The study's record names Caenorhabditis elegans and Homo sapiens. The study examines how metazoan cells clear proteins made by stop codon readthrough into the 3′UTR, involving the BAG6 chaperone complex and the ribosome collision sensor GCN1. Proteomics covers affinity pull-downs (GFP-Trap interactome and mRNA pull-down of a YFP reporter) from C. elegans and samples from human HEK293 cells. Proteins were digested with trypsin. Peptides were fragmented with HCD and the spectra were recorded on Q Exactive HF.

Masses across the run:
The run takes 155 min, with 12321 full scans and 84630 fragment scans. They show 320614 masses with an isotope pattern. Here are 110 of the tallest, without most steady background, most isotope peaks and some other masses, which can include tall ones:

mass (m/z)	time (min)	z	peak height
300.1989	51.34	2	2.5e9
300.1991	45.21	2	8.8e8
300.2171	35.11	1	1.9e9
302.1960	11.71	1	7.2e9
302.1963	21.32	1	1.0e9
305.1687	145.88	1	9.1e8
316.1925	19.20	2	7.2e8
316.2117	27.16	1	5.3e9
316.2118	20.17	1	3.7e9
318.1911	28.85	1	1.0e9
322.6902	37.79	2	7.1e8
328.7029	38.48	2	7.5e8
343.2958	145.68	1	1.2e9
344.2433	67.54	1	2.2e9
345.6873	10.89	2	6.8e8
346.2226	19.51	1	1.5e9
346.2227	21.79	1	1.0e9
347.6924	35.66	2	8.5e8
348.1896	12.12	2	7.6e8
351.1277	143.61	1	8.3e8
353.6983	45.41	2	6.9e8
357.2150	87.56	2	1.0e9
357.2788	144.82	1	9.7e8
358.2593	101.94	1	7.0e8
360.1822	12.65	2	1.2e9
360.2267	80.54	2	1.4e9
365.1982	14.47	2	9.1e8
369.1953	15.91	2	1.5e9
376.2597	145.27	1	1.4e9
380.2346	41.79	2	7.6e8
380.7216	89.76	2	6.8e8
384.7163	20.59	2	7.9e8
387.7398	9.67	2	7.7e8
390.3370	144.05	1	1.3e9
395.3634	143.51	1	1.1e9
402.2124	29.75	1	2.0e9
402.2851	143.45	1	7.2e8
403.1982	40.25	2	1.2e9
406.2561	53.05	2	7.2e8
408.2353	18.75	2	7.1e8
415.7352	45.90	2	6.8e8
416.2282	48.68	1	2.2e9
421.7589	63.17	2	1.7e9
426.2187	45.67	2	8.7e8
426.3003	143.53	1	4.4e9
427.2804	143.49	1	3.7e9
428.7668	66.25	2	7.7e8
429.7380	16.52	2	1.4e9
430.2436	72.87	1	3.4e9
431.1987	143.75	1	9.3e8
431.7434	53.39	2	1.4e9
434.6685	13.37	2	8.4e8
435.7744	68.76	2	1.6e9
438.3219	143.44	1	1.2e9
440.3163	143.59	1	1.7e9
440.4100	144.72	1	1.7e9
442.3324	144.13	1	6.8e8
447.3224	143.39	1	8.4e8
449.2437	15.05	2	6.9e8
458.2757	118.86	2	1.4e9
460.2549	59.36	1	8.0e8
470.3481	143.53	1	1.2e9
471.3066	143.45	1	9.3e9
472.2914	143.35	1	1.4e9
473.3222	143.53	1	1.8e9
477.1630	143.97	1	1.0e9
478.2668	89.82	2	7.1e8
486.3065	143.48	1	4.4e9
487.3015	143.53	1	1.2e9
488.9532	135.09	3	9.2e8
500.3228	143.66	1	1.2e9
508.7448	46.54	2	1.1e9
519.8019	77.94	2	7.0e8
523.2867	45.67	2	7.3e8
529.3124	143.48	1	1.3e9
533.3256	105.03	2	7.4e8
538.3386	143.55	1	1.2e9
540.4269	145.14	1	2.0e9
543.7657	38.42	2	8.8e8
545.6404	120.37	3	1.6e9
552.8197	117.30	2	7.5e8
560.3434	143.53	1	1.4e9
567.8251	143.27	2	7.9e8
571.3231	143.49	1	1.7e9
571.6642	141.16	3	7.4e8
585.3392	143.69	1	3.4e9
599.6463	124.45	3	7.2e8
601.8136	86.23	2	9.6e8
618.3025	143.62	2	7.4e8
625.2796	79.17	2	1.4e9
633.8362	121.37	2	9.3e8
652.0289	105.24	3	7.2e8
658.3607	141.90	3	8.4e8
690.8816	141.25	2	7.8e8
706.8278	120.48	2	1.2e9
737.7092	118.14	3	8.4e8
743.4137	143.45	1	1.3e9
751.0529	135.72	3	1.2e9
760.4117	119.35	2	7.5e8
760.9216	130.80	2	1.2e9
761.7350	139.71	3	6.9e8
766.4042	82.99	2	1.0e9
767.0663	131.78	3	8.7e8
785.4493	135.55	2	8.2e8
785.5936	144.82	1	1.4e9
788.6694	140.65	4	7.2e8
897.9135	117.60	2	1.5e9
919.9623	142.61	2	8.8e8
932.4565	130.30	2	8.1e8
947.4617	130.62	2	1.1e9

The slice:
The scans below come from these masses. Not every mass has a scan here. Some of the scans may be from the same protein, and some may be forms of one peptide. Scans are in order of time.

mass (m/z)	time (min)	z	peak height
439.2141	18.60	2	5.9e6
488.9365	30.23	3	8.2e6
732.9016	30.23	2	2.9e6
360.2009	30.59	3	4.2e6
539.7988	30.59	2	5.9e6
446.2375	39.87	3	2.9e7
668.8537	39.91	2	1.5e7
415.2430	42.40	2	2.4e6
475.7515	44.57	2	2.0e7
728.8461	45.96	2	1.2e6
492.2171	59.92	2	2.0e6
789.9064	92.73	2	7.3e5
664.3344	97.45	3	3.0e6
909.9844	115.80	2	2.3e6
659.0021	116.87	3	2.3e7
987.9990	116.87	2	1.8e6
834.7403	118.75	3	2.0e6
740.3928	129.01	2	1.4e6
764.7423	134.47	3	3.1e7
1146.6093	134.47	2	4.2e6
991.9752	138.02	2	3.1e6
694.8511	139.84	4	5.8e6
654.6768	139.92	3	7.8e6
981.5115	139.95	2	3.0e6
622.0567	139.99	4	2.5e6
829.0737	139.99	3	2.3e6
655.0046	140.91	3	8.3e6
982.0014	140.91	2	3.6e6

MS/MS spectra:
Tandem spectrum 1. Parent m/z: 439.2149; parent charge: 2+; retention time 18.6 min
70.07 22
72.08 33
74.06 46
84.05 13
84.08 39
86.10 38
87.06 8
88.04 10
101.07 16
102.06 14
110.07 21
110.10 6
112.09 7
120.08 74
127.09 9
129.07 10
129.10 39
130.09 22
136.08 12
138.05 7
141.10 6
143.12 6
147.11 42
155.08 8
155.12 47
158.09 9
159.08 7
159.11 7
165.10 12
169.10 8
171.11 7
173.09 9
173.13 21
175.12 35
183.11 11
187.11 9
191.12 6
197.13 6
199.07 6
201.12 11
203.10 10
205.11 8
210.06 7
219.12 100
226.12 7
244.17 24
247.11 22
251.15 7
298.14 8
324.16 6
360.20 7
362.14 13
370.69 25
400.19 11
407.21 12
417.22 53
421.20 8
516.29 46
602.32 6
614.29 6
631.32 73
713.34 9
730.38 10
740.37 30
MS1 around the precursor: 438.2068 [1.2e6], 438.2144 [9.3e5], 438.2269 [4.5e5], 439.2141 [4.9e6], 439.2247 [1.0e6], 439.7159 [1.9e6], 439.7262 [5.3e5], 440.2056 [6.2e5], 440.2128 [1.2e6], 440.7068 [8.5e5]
Fragment assignments: 72.08 (Imm-V), 84.05 (Imm-Q-17), 88.04 (Imm-D), 101.07 (Imm-Q), 112.09 (Imm-R-17), 158.09 (y1-17), 175.12 (y1), 183.11 (b2-64), 219.12 (a2), 247.11 (b2), 298.14 (b3-64), 360.20 (y3), 362.14 (b3), 400.19 (y4-17), 407.21 (precursor-64^2+), 417.22 (y4), 516.29 (y5), 614.29 (y6-17), 631.32 (y6), 730.38 (y7)
Proposed sequence: M(ox)VDVGGQR 99%
From: Guanine nucleotide-binding protein subunit alpha (egl-30, G5EGU1) (or a close relative)

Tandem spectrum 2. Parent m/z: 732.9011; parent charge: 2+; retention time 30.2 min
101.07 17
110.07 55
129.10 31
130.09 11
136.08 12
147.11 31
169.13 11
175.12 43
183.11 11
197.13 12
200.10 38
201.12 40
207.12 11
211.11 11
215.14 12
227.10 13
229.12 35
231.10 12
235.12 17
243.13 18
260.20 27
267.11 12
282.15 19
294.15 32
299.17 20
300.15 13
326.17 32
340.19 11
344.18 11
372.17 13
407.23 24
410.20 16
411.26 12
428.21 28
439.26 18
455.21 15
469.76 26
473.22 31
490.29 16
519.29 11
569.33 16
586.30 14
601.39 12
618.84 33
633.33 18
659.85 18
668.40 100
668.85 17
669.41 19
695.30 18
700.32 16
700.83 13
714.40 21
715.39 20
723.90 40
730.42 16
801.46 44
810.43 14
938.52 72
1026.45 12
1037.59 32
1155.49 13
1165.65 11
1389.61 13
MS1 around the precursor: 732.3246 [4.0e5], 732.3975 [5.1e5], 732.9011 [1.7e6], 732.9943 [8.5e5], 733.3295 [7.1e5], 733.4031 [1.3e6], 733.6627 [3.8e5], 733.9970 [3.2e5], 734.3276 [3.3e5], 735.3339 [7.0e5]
Fragment assignments: 101.07 (Imm-Q), 110.07 (Imm-H), 129.10 (y1-18), 130.09 (y1-17), 147.11 (y1), 201.12 (a2), 211.11 (b2-18), 229.12 (b2), 282.15 (b3-18), 299.17 (VAQ internal), 300.15 (b3), 410.20 (b4-18), 428.21 (b4), 469.76 (y8^2+), 519.29 (y9^2+), 618.84 (y11^2+), 659.85 (b12^2+), 723.90 (precursor-18^2+), 730.42 (y6), 801.46 (y7), 938.52 (y8), 1037.59 (y9), 1165.65 (y10)
Proposed sequence: EVAQVHAENAIRK 99%
From: Charged multivesicular body protein 1b (did-2, Q9TXI3)

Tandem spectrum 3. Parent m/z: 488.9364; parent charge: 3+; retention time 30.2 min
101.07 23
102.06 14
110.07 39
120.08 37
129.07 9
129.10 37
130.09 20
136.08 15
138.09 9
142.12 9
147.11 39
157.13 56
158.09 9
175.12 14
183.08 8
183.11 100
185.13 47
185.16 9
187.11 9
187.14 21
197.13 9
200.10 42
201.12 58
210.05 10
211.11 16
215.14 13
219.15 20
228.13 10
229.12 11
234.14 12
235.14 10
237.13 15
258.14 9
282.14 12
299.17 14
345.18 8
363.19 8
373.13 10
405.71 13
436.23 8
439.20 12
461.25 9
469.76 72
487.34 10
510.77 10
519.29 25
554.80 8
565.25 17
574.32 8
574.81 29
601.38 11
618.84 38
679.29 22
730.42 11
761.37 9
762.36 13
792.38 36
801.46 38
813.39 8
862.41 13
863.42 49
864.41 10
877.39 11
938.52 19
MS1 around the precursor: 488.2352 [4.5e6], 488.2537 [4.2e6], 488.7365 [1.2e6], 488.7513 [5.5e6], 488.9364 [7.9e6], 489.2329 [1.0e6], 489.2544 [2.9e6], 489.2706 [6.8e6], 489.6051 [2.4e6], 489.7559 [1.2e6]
The same neutral mass as scan 2, at another charge and at about the same time. The peaks in common include that scan's b2, y1, y6, y7, y8, y8^2+, y9^2+ and y11^2+.
Fragment assignments: 101.07 (Imm-Q), 102.06 (a1), 110.07 (Imm-H), 129.10 (y1-18), 130.09 (y1-17), 147.11 (y1), 201.12 (a2), 211.11 (b2-18), 229.12 (b2), 282.14 (b3-18), 299.17 (VAQ internal), 436.23 (AQVH internal), 461.25 (y8-17^2+), 469.76 (y8^2+), 487.34 (y4), 519.29 (y9^2+), 574.32 (y10-18^2+), 574.81 (y10-17^2+), 601.38 (y5), 618.84 (y11^2+), 730.42 (y6), 801.46 (y7), 938.52 (y8)
Proposed sequence: EVAQVHAENAIRK 99%
From: Charged multivesicular body protein 1b (did-2, Q9TXI3)

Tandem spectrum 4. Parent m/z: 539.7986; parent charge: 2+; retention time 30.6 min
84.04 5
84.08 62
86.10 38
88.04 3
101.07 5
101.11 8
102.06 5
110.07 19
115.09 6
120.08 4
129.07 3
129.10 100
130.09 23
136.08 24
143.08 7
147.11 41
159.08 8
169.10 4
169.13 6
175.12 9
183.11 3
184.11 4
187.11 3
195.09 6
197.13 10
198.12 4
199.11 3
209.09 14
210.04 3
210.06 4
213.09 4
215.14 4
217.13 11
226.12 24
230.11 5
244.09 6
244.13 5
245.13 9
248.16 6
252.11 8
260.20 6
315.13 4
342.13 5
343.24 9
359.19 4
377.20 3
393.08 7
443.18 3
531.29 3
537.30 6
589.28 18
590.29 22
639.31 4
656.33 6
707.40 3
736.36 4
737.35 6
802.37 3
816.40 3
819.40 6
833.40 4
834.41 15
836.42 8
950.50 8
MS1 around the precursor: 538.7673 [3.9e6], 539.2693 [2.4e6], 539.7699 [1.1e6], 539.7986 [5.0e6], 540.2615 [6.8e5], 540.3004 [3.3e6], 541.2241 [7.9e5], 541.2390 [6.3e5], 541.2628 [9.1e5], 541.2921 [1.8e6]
Fragment assignments: 84.04 (Imm-E-18), 84.08 (Imm-K-17), 86.10 (Imm-L/I), 101.11 (a1), 102.06 (Imm-E), 129.10 (y1-18), 130.09 (y1-17), 136.08 (Imm-Y), 147.11 (y1), 226.12 (b2-17), 260.20 (y2), 315.13 (NEA internal), 531.29 (precursor-17^2+), 537.30 (y4), 639.31 (b6-17), 656.33 (b6), 707.40 (y6), 802.37 (b7-17), 819.40 (b7), 950.50 (y8)
Proposed sequence: KNEAVNYIK 99%
From: Charged multivesicular body protein 1b (did-2, Q9TXI3)

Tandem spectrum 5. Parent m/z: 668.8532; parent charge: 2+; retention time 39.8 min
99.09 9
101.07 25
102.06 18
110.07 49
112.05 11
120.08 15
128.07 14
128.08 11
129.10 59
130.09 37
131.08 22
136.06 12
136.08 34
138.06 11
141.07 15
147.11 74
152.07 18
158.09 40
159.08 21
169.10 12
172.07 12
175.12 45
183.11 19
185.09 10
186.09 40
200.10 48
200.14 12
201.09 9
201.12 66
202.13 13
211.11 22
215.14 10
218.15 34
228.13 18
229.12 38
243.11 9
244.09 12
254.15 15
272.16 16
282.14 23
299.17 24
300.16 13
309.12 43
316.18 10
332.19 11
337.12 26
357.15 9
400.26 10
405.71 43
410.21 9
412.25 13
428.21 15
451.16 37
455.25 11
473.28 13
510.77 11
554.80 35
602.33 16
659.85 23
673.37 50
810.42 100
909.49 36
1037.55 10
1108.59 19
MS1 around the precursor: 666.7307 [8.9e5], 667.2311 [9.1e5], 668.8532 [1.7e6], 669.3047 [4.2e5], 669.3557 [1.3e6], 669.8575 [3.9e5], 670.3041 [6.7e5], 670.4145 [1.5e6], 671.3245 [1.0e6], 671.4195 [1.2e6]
Relative to scan 3, the neutral mass is about 128.10 Da lighter. Shared peaks include scan 3's b2. Shifted by that mass, divided by the ion's charge: scan 3's y5 to 473.28 (y4 here), y6 to 602.33 (y5 here), y7 to 673.37 (y6 here), y8 to 810.42 (y7 here), y8^2+ to 405.71 (y7^2+ here).
Fragment assignments: 101.07 (Imm-Q), 102.06 (a1), 110.07 (Imm-H), 158.09 (y1-17), 175.12 (y1), 186.09 (NA internal), 200.10 (AQ internal), 200.14 (QV-28 internal), 201.09 (AE internal), 201.12 (a2), 211.11 (b2-18), 228.13 (QV internal), 229.12 (b2), 244.09 (EN internal), 272.16 (a3), 282.14 (b3-18), 299.17 (VAQ internal), 300.16 (b3), 405.71 (y7^2+), 410.21 (b4-18), 455.25 (y8^2+), 473.28 (y4), 510.77 (y9-17^2+), 554.80 (y10^2+), 602.33 (y5), 659.85 (precursor-18^2+), 673.37 (y6), 810.42 (y7), 909.49 (y8), 1037.55 (y9), 1108.59 (y10)
Proposed sequence: EVAQVHAENAIR 99%
From: Charged multivesicular body protein 1b (did-2, Q9TXI3)

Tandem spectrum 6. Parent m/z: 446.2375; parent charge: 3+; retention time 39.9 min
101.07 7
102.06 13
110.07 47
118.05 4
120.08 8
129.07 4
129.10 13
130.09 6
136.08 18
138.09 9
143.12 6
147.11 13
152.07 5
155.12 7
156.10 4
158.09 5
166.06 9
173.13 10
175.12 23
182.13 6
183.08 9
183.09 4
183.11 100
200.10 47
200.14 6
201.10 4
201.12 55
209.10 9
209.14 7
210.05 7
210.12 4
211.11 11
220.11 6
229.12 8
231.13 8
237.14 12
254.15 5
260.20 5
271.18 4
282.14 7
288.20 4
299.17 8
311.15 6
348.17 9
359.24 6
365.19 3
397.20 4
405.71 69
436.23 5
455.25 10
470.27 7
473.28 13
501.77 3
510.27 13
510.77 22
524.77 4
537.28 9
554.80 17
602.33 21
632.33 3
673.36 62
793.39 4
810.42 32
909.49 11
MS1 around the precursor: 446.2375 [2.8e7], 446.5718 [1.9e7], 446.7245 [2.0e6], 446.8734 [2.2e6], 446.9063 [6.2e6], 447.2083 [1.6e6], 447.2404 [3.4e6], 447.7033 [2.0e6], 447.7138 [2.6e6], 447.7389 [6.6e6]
The same neutral mass as scan 5, at another charge and at about the same time. Shared peaks include that scan's y4, y5, y6, y7, y7^2+, y8, y8^2+ and y10^2+.
Fragment assignments: 101.07 (Imm-Q), 102.06 (a1), 110.07 (Imm-H), 158.09 (y1-17), 175.12 (y1), 200.10 (AQ internal), 201.10 (AQ internal 13C), 201.12 (a2), 209.10 (HA internal), 209.14 (VH-28 internal), 211.11 (b2-18), 229.12 (b2), 237.14 (VH internal), 271.18 (y2-17), 282.14 (b3-18), 288.20 (y2), 299.17 (VAQ internal), 359.24 (y3), 365.19 (QVH internal), 397.20 (y7-17^2+), 405.71 (y7^2+), 436.23 (AQVH internal), 455.25 (y8^2+), 473.28 (y4), 510.27 (y9-18^2+), 510.77 (y9-17^2+), 554.80 (y10^2+), 602.33 (y5), 673.36 (y6), 793.39 (y7-17), 810.42 (y7), 909.49 (y8)
Proposed sequence: EVAQVHAENAIR 99%
From: Charged multivesicular body protein 1b (did-2, Q9TXI3)

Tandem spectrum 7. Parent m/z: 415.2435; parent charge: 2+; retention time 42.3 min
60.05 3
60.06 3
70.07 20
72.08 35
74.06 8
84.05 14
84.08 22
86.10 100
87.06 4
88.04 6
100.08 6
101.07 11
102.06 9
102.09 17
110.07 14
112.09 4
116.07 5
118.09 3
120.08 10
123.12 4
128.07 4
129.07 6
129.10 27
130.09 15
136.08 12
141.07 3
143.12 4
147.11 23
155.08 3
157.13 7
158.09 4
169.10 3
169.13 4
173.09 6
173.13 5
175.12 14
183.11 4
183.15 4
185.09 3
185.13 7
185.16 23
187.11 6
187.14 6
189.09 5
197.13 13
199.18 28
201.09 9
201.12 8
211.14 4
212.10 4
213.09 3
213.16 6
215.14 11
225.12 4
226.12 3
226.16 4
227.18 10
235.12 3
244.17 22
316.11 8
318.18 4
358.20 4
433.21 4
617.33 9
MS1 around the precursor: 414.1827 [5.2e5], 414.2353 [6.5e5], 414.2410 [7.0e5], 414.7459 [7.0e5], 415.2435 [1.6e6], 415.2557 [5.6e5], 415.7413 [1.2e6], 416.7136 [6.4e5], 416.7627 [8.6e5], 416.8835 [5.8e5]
Fragment assignments: 72.08 (Imm-V), 84.08 (Imm-K-17), 86.10 (Imm-L/I), 87.06 (Imm-N), 88.04 (Imm-D), 129.10 (y1-18), 130.09 (y1-17), 147.11 (y1), 185.16 (a2), 213.16 (b2), 318.18 (y3), 433.21 (y4), 617.33 (y6)
Proposed sequence: LVALDGNK 95%
From: C2 domain-containing protein (esyt-2, A0A679L8R0)

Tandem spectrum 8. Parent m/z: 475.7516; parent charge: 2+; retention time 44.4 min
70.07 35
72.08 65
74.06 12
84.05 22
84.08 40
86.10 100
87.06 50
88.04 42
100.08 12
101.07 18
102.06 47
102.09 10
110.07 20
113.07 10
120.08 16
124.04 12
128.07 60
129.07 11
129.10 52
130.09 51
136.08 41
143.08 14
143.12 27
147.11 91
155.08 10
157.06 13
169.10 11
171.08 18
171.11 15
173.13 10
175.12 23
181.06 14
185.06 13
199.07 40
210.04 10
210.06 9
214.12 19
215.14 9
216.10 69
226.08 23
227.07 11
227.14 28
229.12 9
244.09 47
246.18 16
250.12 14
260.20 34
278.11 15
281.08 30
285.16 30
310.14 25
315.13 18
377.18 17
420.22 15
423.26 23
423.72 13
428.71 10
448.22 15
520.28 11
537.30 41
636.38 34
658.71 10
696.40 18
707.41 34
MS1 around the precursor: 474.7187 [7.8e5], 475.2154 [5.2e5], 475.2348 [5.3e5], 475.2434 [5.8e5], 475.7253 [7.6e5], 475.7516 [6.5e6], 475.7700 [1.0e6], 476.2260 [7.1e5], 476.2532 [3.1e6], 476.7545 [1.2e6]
Against scan 4, this peptide measures about 128.09 Da lighter. Shared peaks include scan 4's y1, y2, y4 and y6.
Fragment assignments: 72.08 (Imm-V), 84.05 (Imm-E-18), 84.08 (Imm-K-17), 86.10 (Imm-L/I), 87.06 (a1), 102.06 (Imm-E), 129.10 (y1-18), 130.09 (y1-17), 136.08 (Imm-Y), 143.12 (AV-28 internal), 147.11 (y1), 171.11 (AV internal), 214.12 (VN internal), 216.10 (a2), 226.08 (b2-18), 227.07 (b2-17), 244.09 (b2), 250.12 (NY-28 internal), 260.20 (y2), 278.11 (NY internal), 285.16 (AVN internal), 315.13 (b3), 377.18 (VNY internal), 423.26 (y3), 448.22 (AVNY internal), 520.28 (y4-17), 537.30 (y4), 636.38 (y5), 707.41 (y6)
Proposed sequence: NEAVNYIK 99%
From: Charged multivesicular body protein 1b (did-2, Q9TXI3)

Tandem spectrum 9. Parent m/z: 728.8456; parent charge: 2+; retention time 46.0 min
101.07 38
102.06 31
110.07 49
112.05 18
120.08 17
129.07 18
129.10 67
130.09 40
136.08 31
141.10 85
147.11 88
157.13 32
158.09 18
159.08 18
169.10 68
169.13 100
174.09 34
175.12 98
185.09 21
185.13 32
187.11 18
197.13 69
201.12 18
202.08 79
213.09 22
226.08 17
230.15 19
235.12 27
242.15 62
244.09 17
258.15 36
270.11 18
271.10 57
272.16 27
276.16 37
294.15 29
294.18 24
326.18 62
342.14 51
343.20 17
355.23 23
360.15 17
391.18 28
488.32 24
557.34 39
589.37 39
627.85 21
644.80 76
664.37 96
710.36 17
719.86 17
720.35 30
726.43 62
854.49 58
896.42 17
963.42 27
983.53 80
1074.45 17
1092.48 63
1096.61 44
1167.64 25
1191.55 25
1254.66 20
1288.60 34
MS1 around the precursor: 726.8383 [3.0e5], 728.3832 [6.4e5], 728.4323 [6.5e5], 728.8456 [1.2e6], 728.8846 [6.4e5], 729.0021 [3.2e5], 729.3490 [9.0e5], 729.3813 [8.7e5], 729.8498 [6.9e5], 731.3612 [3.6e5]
Fragment assignments: 102.06 (Imm-E), 129.10 (y1-18), 130.09 (y1-17), 141.10 (a2), 147.11 (y1), 169.10 (b2), 258.15 (y2-18), 276.16 (y2), 391.18 (y3), 644.80 (y11^2+), 720.35 (y6), 963.42 (y8), 1074.45 (y9-18), 1092.48 (y9), 1191.55 (y10), 1288.60 (y11)
Proposed sequence: PAPVENESEIDEK 99%
From: Pre-mRNA-splicing factor 18 (prp-18, O45431)

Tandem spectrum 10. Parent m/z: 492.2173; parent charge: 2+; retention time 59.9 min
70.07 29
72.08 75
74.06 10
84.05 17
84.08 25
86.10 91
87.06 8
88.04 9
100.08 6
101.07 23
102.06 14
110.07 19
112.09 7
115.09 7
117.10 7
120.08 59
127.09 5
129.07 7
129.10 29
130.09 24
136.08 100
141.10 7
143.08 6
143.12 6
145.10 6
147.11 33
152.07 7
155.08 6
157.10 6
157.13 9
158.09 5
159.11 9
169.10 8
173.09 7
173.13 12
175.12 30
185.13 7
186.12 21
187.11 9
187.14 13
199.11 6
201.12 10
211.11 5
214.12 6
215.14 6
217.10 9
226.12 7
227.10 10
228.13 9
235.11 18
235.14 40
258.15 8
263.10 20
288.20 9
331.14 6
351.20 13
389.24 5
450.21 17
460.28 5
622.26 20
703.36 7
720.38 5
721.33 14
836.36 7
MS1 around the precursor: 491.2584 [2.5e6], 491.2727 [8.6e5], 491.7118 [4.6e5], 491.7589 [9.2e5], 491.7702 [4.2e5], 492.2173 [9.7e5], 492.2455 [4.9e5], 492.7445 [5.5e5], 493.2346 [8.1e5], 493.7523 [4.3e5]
Fragment assignments: 72.08 (Imm-V), 88.04 (Imm-D), 112.09 (Imm-R-17), 120.08 (Imm-F), 158.09 (y1-17), 175.12 (y1), 217.10 (y4-17^2+), 235.11 (a2), 263.10 (b2), 450.21 (y4), 622.26 (y6), 721.33 (y7), 836.36 (y8)
Proposed sequence: FDVGDGMSR 99%
From: Probable nuclear transport factor 2 (ran-4, Q21735)

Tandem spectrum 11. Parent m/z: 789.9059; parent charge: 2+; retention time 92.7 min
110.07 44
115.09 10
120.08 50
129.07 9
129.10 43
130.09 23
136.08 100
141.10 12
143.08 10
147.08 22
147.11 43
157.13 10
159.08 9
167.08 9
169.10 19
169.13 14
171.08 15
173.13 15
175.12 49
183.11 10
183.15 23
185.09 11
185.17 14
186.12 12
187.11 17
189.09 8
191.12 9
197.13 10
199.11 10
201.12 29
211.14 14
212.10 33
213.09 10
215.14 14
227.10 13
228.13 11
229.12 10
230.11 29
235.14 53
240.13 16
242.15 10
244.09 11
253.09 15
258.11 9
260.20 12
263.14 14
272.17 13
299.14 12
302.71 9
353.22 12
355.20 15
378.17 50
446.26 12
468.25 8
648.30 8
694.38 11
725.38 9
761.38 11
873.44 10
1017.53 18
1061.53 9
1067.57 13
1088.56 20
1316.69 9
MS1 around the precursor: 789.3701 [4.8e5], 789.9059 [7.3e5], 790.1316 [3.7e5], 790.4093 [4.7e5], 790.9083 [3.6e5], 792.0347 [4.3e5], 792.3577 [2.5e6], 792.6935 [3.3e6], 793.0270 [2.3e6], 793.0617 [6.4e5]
Fragment assignments: 129.10 (y1-18), 130.09 (y1-17), 136.08 (Imm-Y), 147.11 (y1), 235.14 (a2), 260.20 (y2), 263.14 (b2), 378.17 (b3), 446.26 (y4), 1017.53 (y9), 1088.56 (y10), 1316.69 (y12)
Proposed sequence: YVDIATEQNVGELK 99%
From: Protein ced-11 (ced-11, P34641)

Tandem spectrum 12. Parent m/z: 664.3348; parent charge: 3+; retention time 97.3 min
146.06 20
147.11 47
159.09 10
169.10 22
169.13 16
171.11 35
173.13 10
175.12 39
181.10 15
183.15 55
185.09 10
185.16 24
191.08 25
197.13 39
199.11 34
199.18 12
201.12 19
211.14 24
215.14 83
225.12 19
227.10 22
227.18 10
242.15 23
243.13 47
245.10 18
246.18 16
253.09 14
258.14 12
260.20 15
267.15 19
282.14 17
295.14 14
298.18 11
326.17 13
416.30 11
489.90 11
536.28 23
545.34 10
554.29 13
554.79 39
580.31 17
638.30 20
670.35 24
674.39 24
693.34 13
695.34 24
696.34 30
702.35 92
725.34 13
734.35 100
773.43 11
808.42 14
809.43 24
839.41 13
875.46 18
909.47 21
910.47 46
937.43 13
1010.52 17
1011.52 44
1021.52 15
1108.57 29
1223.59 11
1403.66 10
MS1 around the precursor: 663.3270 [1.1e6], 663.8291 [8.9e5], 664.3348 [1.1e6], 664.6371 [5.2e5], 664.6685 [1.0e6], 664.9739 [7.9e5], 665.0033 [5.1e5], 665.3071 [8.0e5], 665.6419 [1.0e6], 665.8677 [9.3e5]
Fragment assignments: 147.11 (y1), 215.14 (a2), 225.12 (b2-18), 243.13 (b2), 416.30 (y3), 545.34 (y4), 674.39 (y5), 702.35 (y12-64^2+), 725.34 (y12-18^2+), 734.35 (y12^2+), 839.41 (y14^2+), 1021.52 (y8), 1223.59 (y10)
Proposed sequence: ELAPLPM(ox)SDM(ox)TVEELRK 98%
From: Protein vem-1 (vem-1, Q7YZW5)

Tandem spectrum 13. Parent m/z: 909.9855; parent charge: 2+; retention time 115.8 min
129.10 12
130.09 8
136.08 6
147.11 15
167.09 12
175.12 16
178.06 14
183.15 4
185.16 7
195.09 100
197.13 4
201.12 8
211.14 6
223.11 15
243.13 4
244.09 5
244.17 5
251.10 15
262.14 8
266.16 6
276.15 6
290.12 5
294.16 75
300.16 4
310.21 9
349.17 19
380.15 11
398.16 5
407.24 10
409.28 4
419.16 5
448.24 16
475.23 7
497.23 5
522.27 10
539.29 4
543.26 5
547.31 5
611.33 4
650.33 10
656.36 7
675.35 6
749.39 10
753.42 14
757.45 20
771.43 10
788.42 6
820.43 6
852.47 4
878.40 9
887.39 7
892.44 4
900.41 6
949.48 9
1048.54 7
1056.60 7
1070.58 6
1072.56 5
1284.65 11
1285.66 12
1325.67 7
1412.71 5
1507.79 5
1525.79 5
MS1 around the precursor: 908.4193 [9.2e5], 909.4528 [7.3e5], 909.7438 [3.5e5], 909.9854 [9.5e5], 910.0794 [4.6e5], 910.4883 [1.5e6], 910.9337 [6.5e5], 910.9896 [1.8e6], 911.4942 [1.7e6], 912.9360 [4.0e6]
Fragment assignments: -
Proposed sequence: none found

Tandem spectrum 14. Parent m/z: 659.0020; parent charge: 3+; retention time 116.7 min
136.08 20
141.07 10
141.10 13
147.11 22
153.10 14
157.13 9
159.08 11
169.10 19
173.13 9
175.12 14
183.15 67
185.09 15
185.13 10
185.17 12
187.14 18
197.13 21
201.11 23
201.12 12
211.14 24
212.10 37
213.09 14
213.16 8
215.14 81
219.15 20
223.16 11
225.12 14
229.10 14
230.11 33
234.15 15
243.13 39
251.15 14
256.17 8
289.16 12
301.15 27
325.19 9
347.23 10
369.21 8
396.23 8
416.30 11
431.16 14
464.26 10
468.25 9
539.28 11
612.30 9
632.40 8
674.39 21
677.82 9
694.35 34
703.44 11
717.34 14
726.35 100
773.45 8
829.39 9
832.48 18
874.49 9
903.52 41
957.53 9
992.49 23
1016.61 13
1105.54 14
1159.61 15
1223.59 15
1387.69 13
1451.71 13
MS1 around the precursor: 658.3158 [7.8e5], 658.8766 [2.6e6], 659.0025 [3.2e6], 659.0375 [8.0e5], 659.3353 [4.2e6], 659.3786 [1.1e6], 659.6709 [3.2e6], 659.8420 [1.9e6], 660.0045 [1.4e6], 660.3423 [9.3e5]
Relative to scan 12, the neutral mass is about 16.00 Da lighter. Shared peaks include scan 12's b2, y1, y3, y5 and y10. Moved by the same mass, divided by the ion's charge: that scan's y12^2+ to 726.35.
Fragment assignments: 147.11 (y1), 215.14 (a2), 225.12 (b2-18), 243.13 (b2), 416.30 (y3), 431.16 (PMSD internal), 612.30 (y10^2+), 674.39 (y5), 677.82 (y11^2+), 694.35 (y12-64^2+), 717.34 (y12-18^2+), 726.35 (y12^2+), 773.45 (y6), 874.49 (y7), 1223.59 (y10), 1387.69 (y12-64), 1451.71 (y12)
Proposed sequence: ELAPLPMSDM(ox)TVEELRK 99%
From: Protein vem-1 (vem-1, Q7YZW5)
Looks chimeric with: ASAALAEAATIISK (2+), giving 159.08 (b2), 230.11 (b3), 234.15 (y2), 301.15 (b4), 347.23 (y3), 632.40 (y6), 832.48 (y8), 903.52 (y9)

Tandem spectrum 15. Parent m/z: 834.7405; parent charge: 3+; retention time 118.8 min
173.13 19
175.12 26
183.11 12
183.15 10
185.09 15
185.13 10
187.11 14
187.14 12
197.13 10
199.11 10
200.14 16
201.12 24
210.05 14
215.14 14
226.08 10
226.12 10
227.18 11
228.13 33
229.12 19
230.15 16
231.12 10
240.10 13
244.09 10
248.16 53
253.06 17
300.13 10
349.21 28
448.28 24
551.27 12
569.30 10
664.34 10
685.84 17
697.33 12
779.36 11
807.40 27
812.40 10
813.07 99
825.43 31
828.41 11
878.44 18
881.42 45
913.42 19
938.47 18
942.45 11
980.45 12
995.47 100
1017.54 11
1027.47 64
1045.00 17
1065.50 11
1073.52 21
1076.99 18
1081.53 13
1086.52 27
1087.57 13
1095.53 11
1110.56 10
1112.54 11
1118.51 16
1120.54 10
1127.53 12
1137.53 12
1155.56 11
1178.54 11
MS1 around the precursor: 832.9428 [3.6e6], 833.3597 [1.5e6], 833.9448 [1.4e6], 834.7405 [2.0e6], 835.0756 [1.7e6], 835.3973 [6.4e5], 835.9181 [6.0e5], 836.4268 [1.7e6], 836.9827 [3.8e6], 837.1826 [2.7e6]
Fragment assignments: 200.14 (a2), 228.13 (b2), 230.15 (y2-18), 248.16 (y2), 349.21 (y3), 448.28 (y4), 813.07 (precursor-64^3+), 828.41 (precursor-18^3+), 913.42 (b14^2+), 1027.47 (b16^2+), 1073.52 (y17^2+), 1076.99 (b17^2+), 1118.51 (b18-18^2+), 1127.53 (b18^2+), 1137.53 (y18^2+)
Proposed sequence: VQQLM(ox)DRFERDFEDLDVTTK at M+1 85%; else other 15%
From: Charged multivesicular body protein 1b (did-2, Q9TXI3)

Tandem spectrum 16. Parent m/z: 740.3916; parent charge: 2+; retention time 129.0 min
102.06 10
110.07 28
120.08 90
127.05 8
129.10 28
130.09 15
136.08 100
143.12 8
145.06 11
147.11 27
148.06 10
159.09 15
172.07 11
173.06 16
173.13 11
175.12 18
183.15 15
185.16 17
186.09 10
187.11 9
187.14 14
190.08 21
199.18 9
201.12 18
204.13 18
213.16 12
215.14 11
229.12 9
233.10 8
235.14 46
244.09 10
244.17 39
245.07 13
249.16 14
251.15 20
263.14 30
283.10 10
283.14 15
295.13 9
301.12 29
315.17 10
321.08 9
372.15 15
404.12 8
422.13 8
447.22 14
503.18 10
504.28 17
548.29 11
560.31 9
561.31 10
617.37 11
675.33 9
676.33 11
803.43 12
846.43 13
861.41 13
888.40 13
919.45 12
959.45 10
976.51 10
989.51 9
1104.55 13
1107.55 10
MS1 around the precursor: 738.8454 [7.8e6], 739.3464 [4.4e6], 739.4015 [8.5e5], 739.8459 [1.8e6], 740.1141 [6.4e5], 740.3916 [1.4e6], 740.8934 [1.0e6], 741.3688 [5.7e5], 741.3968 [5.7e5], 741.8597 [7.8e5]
Fragment assignments: 129.10 (y1-18), 130.09 (y1-17), 136.08 (Imm-Y), 147.11 (y1), 235.14 (a2), 244.17 (y2), 263.14 (b2), 504.28 (y4), 617.37 (y5), 803.43 (y7), 976.51 (b9), 989.51 (y9), 1104.55 (y10)
Proposed sequence: VYIDSVADLPYPK 99%
From: C2 domain-containing protein (esyt-2, A0A679L8R0)

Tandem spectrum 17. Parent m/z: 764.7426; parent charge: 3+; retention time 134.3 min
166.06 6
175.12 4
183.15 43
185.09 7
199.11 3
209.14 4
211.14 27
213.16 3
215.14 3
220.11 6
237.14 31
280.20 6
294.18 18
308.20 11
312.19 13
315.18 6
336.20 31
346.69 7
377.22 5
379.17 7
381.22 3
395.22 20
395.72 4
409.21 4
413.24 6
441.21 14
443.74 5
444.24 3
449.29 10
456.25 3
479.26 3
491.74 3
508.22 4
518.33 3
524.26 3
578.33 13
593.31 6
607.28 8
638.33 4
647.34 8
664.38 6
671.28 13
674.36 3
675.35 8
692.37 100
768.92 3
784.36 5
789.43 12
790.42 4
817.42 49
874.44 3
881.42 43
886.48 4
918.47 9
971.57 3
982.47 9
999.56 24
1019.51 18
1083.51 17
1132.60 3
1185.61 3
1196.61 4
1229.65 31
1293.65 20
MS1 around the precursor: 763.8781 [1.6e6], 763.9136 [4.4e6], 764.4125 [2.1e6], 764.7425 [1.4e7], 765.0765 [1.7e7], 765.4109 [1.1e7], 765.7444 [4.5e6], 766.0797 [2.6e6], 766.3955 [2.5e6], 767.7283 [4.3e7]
Fragment assignments: 175.12 (y1), 183.15 (PI-28 internal), 199.11 (TP internal), 209.14 (a2), 211.14 (PI internal), 213.16 (VI internal), 215.14 (LT internal), 237.14 (b2), 294.18 (PLT-18 internal), 308.20 (PPI internal), 312.19 (PLT internal), 315.18 (y3-64), 336.20 (b3), 346.69 (b6^2+), 379.17 (y3), 395.22 (b7^2+), 409.21 (y7-64^2+), 413.24 (PLTT internal), 441.21 (y7^2+), 443.74 (b8^2+), 449.29 (b4), 456.25 (VIEN internal), 479.26 (HVIE internal), 491.74 (y8^2+), 508.22 (y4), 518.33 (PPIPL internal), 578.33 (b5), 607.28 (y5-64), 638.33 (y11-18^2+), 664.38 (a6), 671.28 (y5), 674.36 (b6-18), 675.35 (b6-17), 692.37 (b6), 784.36 (y6), 789.43 (b7), 817.42 (y7-64), 881.42 (y7), 886.48 (b8), 918.47 (y8-64), 971.57 (a9), 982.47 (y8), 999.56 (b9), 1019.51 (y9-64), 1083.51 (y9), 1132.60 (y10-64), 1196.61 (y10), 1229.65 (y11-64), 1293.65 (y11)
Proposed sequence: VHVIENPPIPLTTPIYEGM(ox)R 99%
From: Galectin (lec-11, Q94215)

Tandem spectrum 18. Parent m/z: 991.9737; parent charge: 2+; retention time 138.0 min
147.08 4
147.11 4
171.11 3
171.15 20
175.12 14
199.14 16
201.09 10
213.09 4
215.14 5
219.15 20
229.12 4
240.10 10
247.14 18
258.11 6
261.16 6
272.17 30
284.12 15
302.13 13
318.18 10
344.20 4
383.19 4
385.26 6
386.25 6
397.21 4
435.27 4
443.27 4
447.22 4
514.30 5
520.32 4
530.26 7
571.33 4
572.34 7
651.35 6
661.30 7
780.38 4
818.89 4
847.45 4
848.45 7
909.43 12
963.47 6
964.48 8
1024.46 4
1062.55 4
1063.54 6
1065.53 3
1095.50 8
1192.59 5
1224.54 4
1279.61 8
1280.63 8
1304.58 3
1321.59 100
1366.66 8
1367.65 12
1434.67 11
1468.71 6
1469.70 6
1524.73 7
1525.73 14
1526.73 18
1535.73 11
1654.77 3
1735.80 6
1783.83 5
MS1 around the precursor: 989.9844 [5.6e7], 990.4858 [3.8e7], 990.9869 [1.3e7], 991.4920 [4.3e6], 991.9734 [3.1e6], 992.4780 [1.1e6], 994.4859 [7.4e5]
Fragment assignments: 171.11 (VA internal), 175.12 (y1), 201.09 (AE internal), 215.14 (TL internal), 219.15 (a2), 247.14 (b2), 261.16 (LF internal), 284.12 (AET-18 internal), 302.13 (AET internal), 318.18 (b3), 435.27 (y3), 447.22 (b4), 530.26 (b5-18), 651.35 (y5), 661.30 (y11^2+), 780.38 (y6), 909.43 (y7), 1024.46 (y8), 1095.50 (y9), 1224.54 (y10), 1304.58 (y11-17), 1321.59 (y11), 1434.67 (y12), 1535.73 (y13), 1735.80 (y15)
Proposed sequence: FVAETLPEADEESELFR at M+1 99%
From: E3 ubiquitin-protein ligase makorin (lep-2, Q9N373)

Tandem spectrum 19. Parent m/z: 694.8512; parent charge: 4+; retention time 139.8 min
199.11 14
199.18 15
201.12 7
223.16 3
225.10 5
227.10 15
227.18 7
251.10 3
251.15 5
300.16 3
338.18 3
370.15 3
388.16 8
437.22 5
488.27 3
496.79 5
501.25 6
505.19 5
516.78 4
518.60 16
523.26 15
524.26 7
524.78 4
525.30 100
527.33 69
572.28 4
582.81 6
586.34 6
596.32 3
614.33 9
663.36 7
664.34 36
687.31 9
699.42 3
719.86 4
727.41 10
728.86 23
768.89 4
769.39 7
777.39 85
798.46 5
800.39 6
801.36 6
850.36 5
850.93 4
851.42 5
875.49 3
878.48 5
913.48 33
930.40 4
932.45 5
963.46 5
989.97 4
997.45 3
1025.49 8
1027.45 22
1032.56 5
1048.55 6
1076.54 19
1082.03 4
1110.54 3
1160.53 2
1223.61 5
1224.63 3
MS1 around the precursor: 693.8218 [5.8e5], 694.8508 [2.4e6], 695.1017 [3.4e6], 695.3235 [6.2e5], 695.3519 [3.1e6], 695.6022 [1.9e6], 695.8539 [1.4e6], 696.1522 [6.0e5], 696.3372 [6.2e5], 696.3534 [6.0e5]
Fragment assignments: 199.11 (PE-28 internal), 199.18 (a2), 223.16 (HL-28 internal), 225.10 (SH internal), 227.10 (PE internal), 227.18 (b2), 251.10 (YS internal), 251.15 (HL internal), 300.16 (y3-17), 338.18 (SHL internal), 370.15 (YSH-18 internal), 388.16 (YSH internal), 437.22 (HLAD internal), 488.27 (y9-17^2+), 496.79 (y9^2+), 501.25 (LYSH internal), 505.19 (PEYD internal), 516.78 (y10-17^2+), 518.60 (y14^3+), 525.30 (y10^2+), 527.33 (y5), 582.81 (y11^2+), 586.34 (a5), 596.32 (b5-18), 614.33 (b5), 664.34 (y12^2+), 699.42 (a6), 719.86 (y13-18^2+), 727.41 (b6), 728.86 (y13^2+), 777.39 (y14^2+), 850.93 (y15^2+), 878.48 (y8-17), 913.48 (b8), 932.45 (y16^2+), 989.97 (b17^2+), 1025.49 (y18^2+), 1032.56 (y10-17), 1048.55 (a9), 1076.54 (b9), 1082.03 (y19^2+), 1223.61 (b10)
Proposed sequence: ILYSHLADYFPEYDGPPRDPIAAR 99%
From: Guanine nucleotide-binding protein subunit alpha (egl-30, G5EGU1)

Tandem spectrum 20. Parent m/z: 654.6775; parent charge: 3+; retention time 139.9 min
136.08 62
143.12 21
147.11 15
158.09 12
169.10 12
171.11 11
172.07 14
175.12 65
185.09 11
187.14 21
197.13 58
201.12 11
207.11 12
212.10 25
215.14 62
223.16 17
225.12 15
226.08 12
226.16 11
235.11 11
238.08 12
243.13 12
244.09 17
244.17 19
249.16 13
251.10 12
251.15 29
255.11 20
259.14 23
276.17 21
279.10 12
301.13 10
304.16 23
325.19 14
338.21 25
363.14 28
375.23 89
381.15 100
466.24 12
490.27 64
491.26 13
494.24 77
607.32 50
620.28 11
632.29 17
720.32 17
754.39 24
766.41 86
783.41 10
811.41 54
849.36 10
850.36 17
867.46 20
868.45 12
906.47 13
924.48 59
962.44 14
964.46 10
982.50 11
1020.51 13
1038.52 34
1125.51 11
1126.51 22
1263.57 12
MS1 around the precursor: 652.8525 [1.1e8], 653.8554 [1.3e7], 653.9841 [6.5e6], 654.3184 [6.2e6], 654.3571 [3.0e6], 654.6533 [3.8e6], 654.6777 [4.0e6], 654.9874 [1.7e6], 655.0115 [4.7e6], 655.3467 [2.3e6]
Fragment assignments: 136.08 (Imm-Y), 143.12 (GL-28 internal), 158.09 (y1-17), 171.11 (GL internal), 172.07 (NG internal), 175.12 (y1), 187.14 (TI-28 internal), 197.13 (TI-18 internal), 201.12 (VT internal), 215.14 (TI internal), 223.16 (HI-28 internal), 226.08 (b2-18), 244.09 (b2), 251.10 (YD-28 internal), 251.15 (HI internal), 259.14 (y2-17), 276.17 (y2), 279.10 (YD internal), 304.16 (b5^2+), 363.14 (b3-18), 375.23 (y3), 381.15 (b3), 466.24 (a4), 494.24 (b4), 607.32 (b5), 754.39 (b6), 766.41 (y6), 811.41 (b7), 867.46 (y7)
Proposed sequence: NEHILFGLNGTIYDVTR 99%
From: Protein vem-1 (vem-1, Q7YZW5)
Looks chimeric with: EIENVLHYLETEGEER (3+), giving 243.13 (b2), 720.32 (y6), 849.36 (y7), 962.44 (y8), 1125.51 (y9)

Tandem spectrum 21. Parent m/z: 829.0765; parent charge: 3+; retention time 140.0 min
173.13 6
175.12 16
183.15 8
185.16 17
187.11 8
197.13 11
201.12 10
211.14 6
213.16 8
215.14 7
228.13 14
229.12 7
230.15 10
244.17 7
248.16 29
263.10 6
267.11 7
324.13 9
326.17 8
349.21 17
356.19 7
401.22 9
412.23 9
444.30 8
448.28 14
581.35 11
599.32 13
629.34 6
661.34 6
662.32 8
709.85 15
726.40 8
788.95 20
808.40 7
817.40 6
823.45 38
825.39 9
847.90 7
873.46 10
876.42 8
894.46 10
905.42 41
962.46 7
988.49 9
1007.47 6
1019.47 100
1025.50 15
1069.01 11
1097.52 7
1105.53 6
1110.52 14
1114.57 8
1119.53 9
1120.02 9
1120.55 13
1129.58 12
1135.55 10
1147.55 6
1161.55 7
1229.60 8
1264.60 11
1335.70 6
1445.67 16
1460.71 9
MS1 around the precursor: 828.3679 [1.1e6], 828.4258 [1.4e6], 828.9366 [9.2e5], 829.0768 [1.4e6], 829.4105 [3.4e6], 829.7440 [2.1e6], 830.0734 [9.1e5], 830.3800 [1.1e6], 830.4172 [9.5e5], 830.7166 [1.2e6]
Fragment assignments: 173.13 (VT-28 internal), 201.12 (VT internal), 228.13 (b2), 229.12 (DL internal), 230.15 (y2-18), 248.16 (y2), 263.10 (DF internal), 349.21 (y3), 356.19 (b3), 448.28 (y4), 709.85 (b11^2+), 847.90 (b13^2+), 905.42 (b14^2+), 1019.47 (b16^2+), 1069.01 (b17^2+), 1110.52 (b18-18^2+), 1119.53 (b18^2+), 1120.55 (y18-18^2+), 1147.55 (b9), 1161.55 (b19-17^2+)
Proposed sequence: VQQLMDRFERDFEDLDVTTK 90%
From: Charged multivesicular body protein 1b (did-2, Q9TXI3)

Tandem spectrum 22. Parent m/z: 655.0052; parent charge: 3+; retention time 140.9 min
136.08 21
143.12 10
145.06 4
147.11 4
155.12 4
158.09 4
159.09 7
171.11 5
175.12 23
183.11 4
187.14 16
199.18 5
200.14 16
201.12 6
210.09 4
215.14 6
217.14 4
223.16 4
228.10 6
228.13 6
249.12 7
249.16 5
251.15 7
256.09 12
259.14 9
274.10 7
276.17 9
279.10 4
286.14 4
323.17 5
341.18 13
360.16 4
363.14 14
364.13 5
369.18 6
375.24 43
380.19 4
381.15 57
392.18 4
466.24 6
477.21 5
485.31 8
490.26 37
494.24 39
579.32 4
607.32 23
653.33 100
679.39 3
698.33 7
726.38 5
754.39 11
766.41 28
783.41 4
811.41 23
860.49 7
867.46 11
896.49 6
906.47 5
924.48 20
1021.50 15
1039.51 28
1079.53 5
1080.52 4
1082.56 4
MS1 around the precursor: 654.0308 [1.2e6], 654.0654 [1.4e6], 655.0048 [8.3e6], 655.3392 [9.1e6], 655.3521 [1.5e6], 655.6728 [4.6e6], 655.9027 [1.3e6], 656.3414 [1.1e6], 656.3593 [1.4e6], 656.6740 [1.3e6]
Relative to scan 20, this peptide measures about 0.98 Da heavier. The peaks in common include that scan's b5, b6, b7, y1, y2, y3, y6 and y7.
Fragment assignments: 136.08 (Imm-Y), 143.12 (GL-28 internal), 158.09 (y1-17), 171.11 (GL internal), 175.12 (y1), 183.11 (VT-18 internal), 187.14 (TI-28 internal), 201.12 (VT internal), 215.14 (TI internal), 223.16 (HI-28 internal), 251.15 (HI internal), 256.09 (N(deam)GT-18 internal), 259.14 (y2-17), 274.10 (N(deam)GT internal), 276.17 (y2), 279.10 (YD internal), 286.14 (GLN(deam) internal), 363.14 (b3-18), 364.13 (b3-17), 375.24 (y3), 380.19 (EHI internal), 381.15 (b3), 392.18 (IYD internal), 466.24 (a4), 477.21 (b4-17), 490.26 (y4), 494.24 (b4), 579.32 (a5), 607.32 (b5), 653.33 (y5), 726.38 (y13-18^2+), 754.39 (b6), 766.41 (y6), 783.41 (y14-17^2+), 811.41 (b7), 867.46 (y7)
Proposed sequence: NEHILFGLN(deam)GTIYDVTR 99%
From: Protein vem-1 (vem-1, Q7YZW5)

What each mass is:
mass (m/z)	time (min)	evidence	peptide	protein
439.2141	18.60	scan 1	M(ox)VDVGGQR	egl-30 (or a close relative)
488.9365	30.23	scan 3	EVAQVHAENAIRK	did-2
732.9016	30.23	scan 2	EVAQVHAENAIRK	did-2
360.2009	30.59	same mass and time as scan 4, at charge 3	KNEAVNYIK	did-2
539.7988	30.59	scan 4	KNEAVNYIK	did-2
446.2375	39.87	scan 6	EVAQVHAENAIR	did-2
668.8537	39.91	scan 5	EVAQVHAENAIR	did-2
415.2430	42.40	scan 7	LVALDGNK	esyt-2
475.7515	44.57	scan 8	NEAVNYIK	did-2
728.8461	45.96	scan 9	PAPVENESEIDEK	prp-18
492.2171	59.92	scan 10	FDVGDGMSR	ran-4
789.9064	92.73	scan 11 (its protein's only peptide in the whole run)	YVDIATEQNVGELK	ced-11 (rests on one peptide)
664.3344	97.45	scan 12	ELAPLPM(ox)SDM(ox)TVEELRK	vem-1
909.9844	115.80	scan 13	no label	-
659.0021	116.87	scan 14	ELAPLPMSDM(ox)TVEELRK	vem-1
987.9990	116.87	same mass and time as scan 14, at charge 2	ELAPLPMSDM(ox)TVEELRK	vem-1
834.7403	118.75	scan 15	VQQLM(ox)DRFERDFEDLDVTTK at M+1	did-2
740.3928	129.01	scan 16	VYIDSVADLPYPK	esyt-2
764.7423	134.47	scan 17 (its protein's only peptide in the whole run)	VHVIENPPIPLTTPIYEGM(ox)R	lec-11 (rests on one peptide)
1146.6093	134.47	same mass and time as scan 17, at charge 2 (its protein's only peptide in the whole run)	VHVIENPPIPLTTPIYEGM(ox)R	lec-11 (rests on one peptide)
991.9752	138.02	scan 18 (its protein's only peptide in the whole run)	FVAETLPEADEESELFR at M+1	lep-2 (rests on one peptide)
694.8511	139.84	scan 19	ILYSHLADYFPEYDGPPRDPIAAR	egl-30
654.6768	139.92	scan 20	NEHILFGLNGTIYDVTR	vem-1
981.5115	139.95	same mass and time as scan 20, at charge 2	NEHILFGLNGTIYDVTR	vem-1
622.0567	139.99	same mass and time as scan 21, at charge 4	VQQLMDRFERDFEDLDVTTK	did-2
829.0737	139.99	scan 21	VQQLMDRFERDFEDLDVTTK	did-2
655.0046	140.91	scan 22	NEHILFGLN(deam)GTIYDVTR	vem-1
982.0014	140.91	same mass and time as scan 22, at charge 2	NEHILFGLN(deam)GTIYDVTR	vem-1

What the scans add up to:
- Scans 1 and 19: 2 peptides of Guanine nucleotide-binding protein subunit alpha (egl-30, G5EGU1). These scans cover residues 199-206 and 279-302 of its 355 residues. 1 of the peptides could also come from a close relative.
- Scans 2, 3, 4, 5, 6, 8, 15 and 21: 5 peptides of Charged multivesicular body protein 1b (did-2, Q9TXI3). These scans cover residues 52-73 and 117-136 of its 205 residues.
- Scans 7 and 16: 2 peptides of C2 domain-containing protein (esyt-2, A0A679L8R0). These scans cover residues 427-439 and 719-726 of its 808 residues.
- Scans 12, 14, 20 and 22: 2 peptides of Protein vem-1 (vem-1, Q7YZW5). These scans cover residues 41-57 and 63-79 of its 183 residues.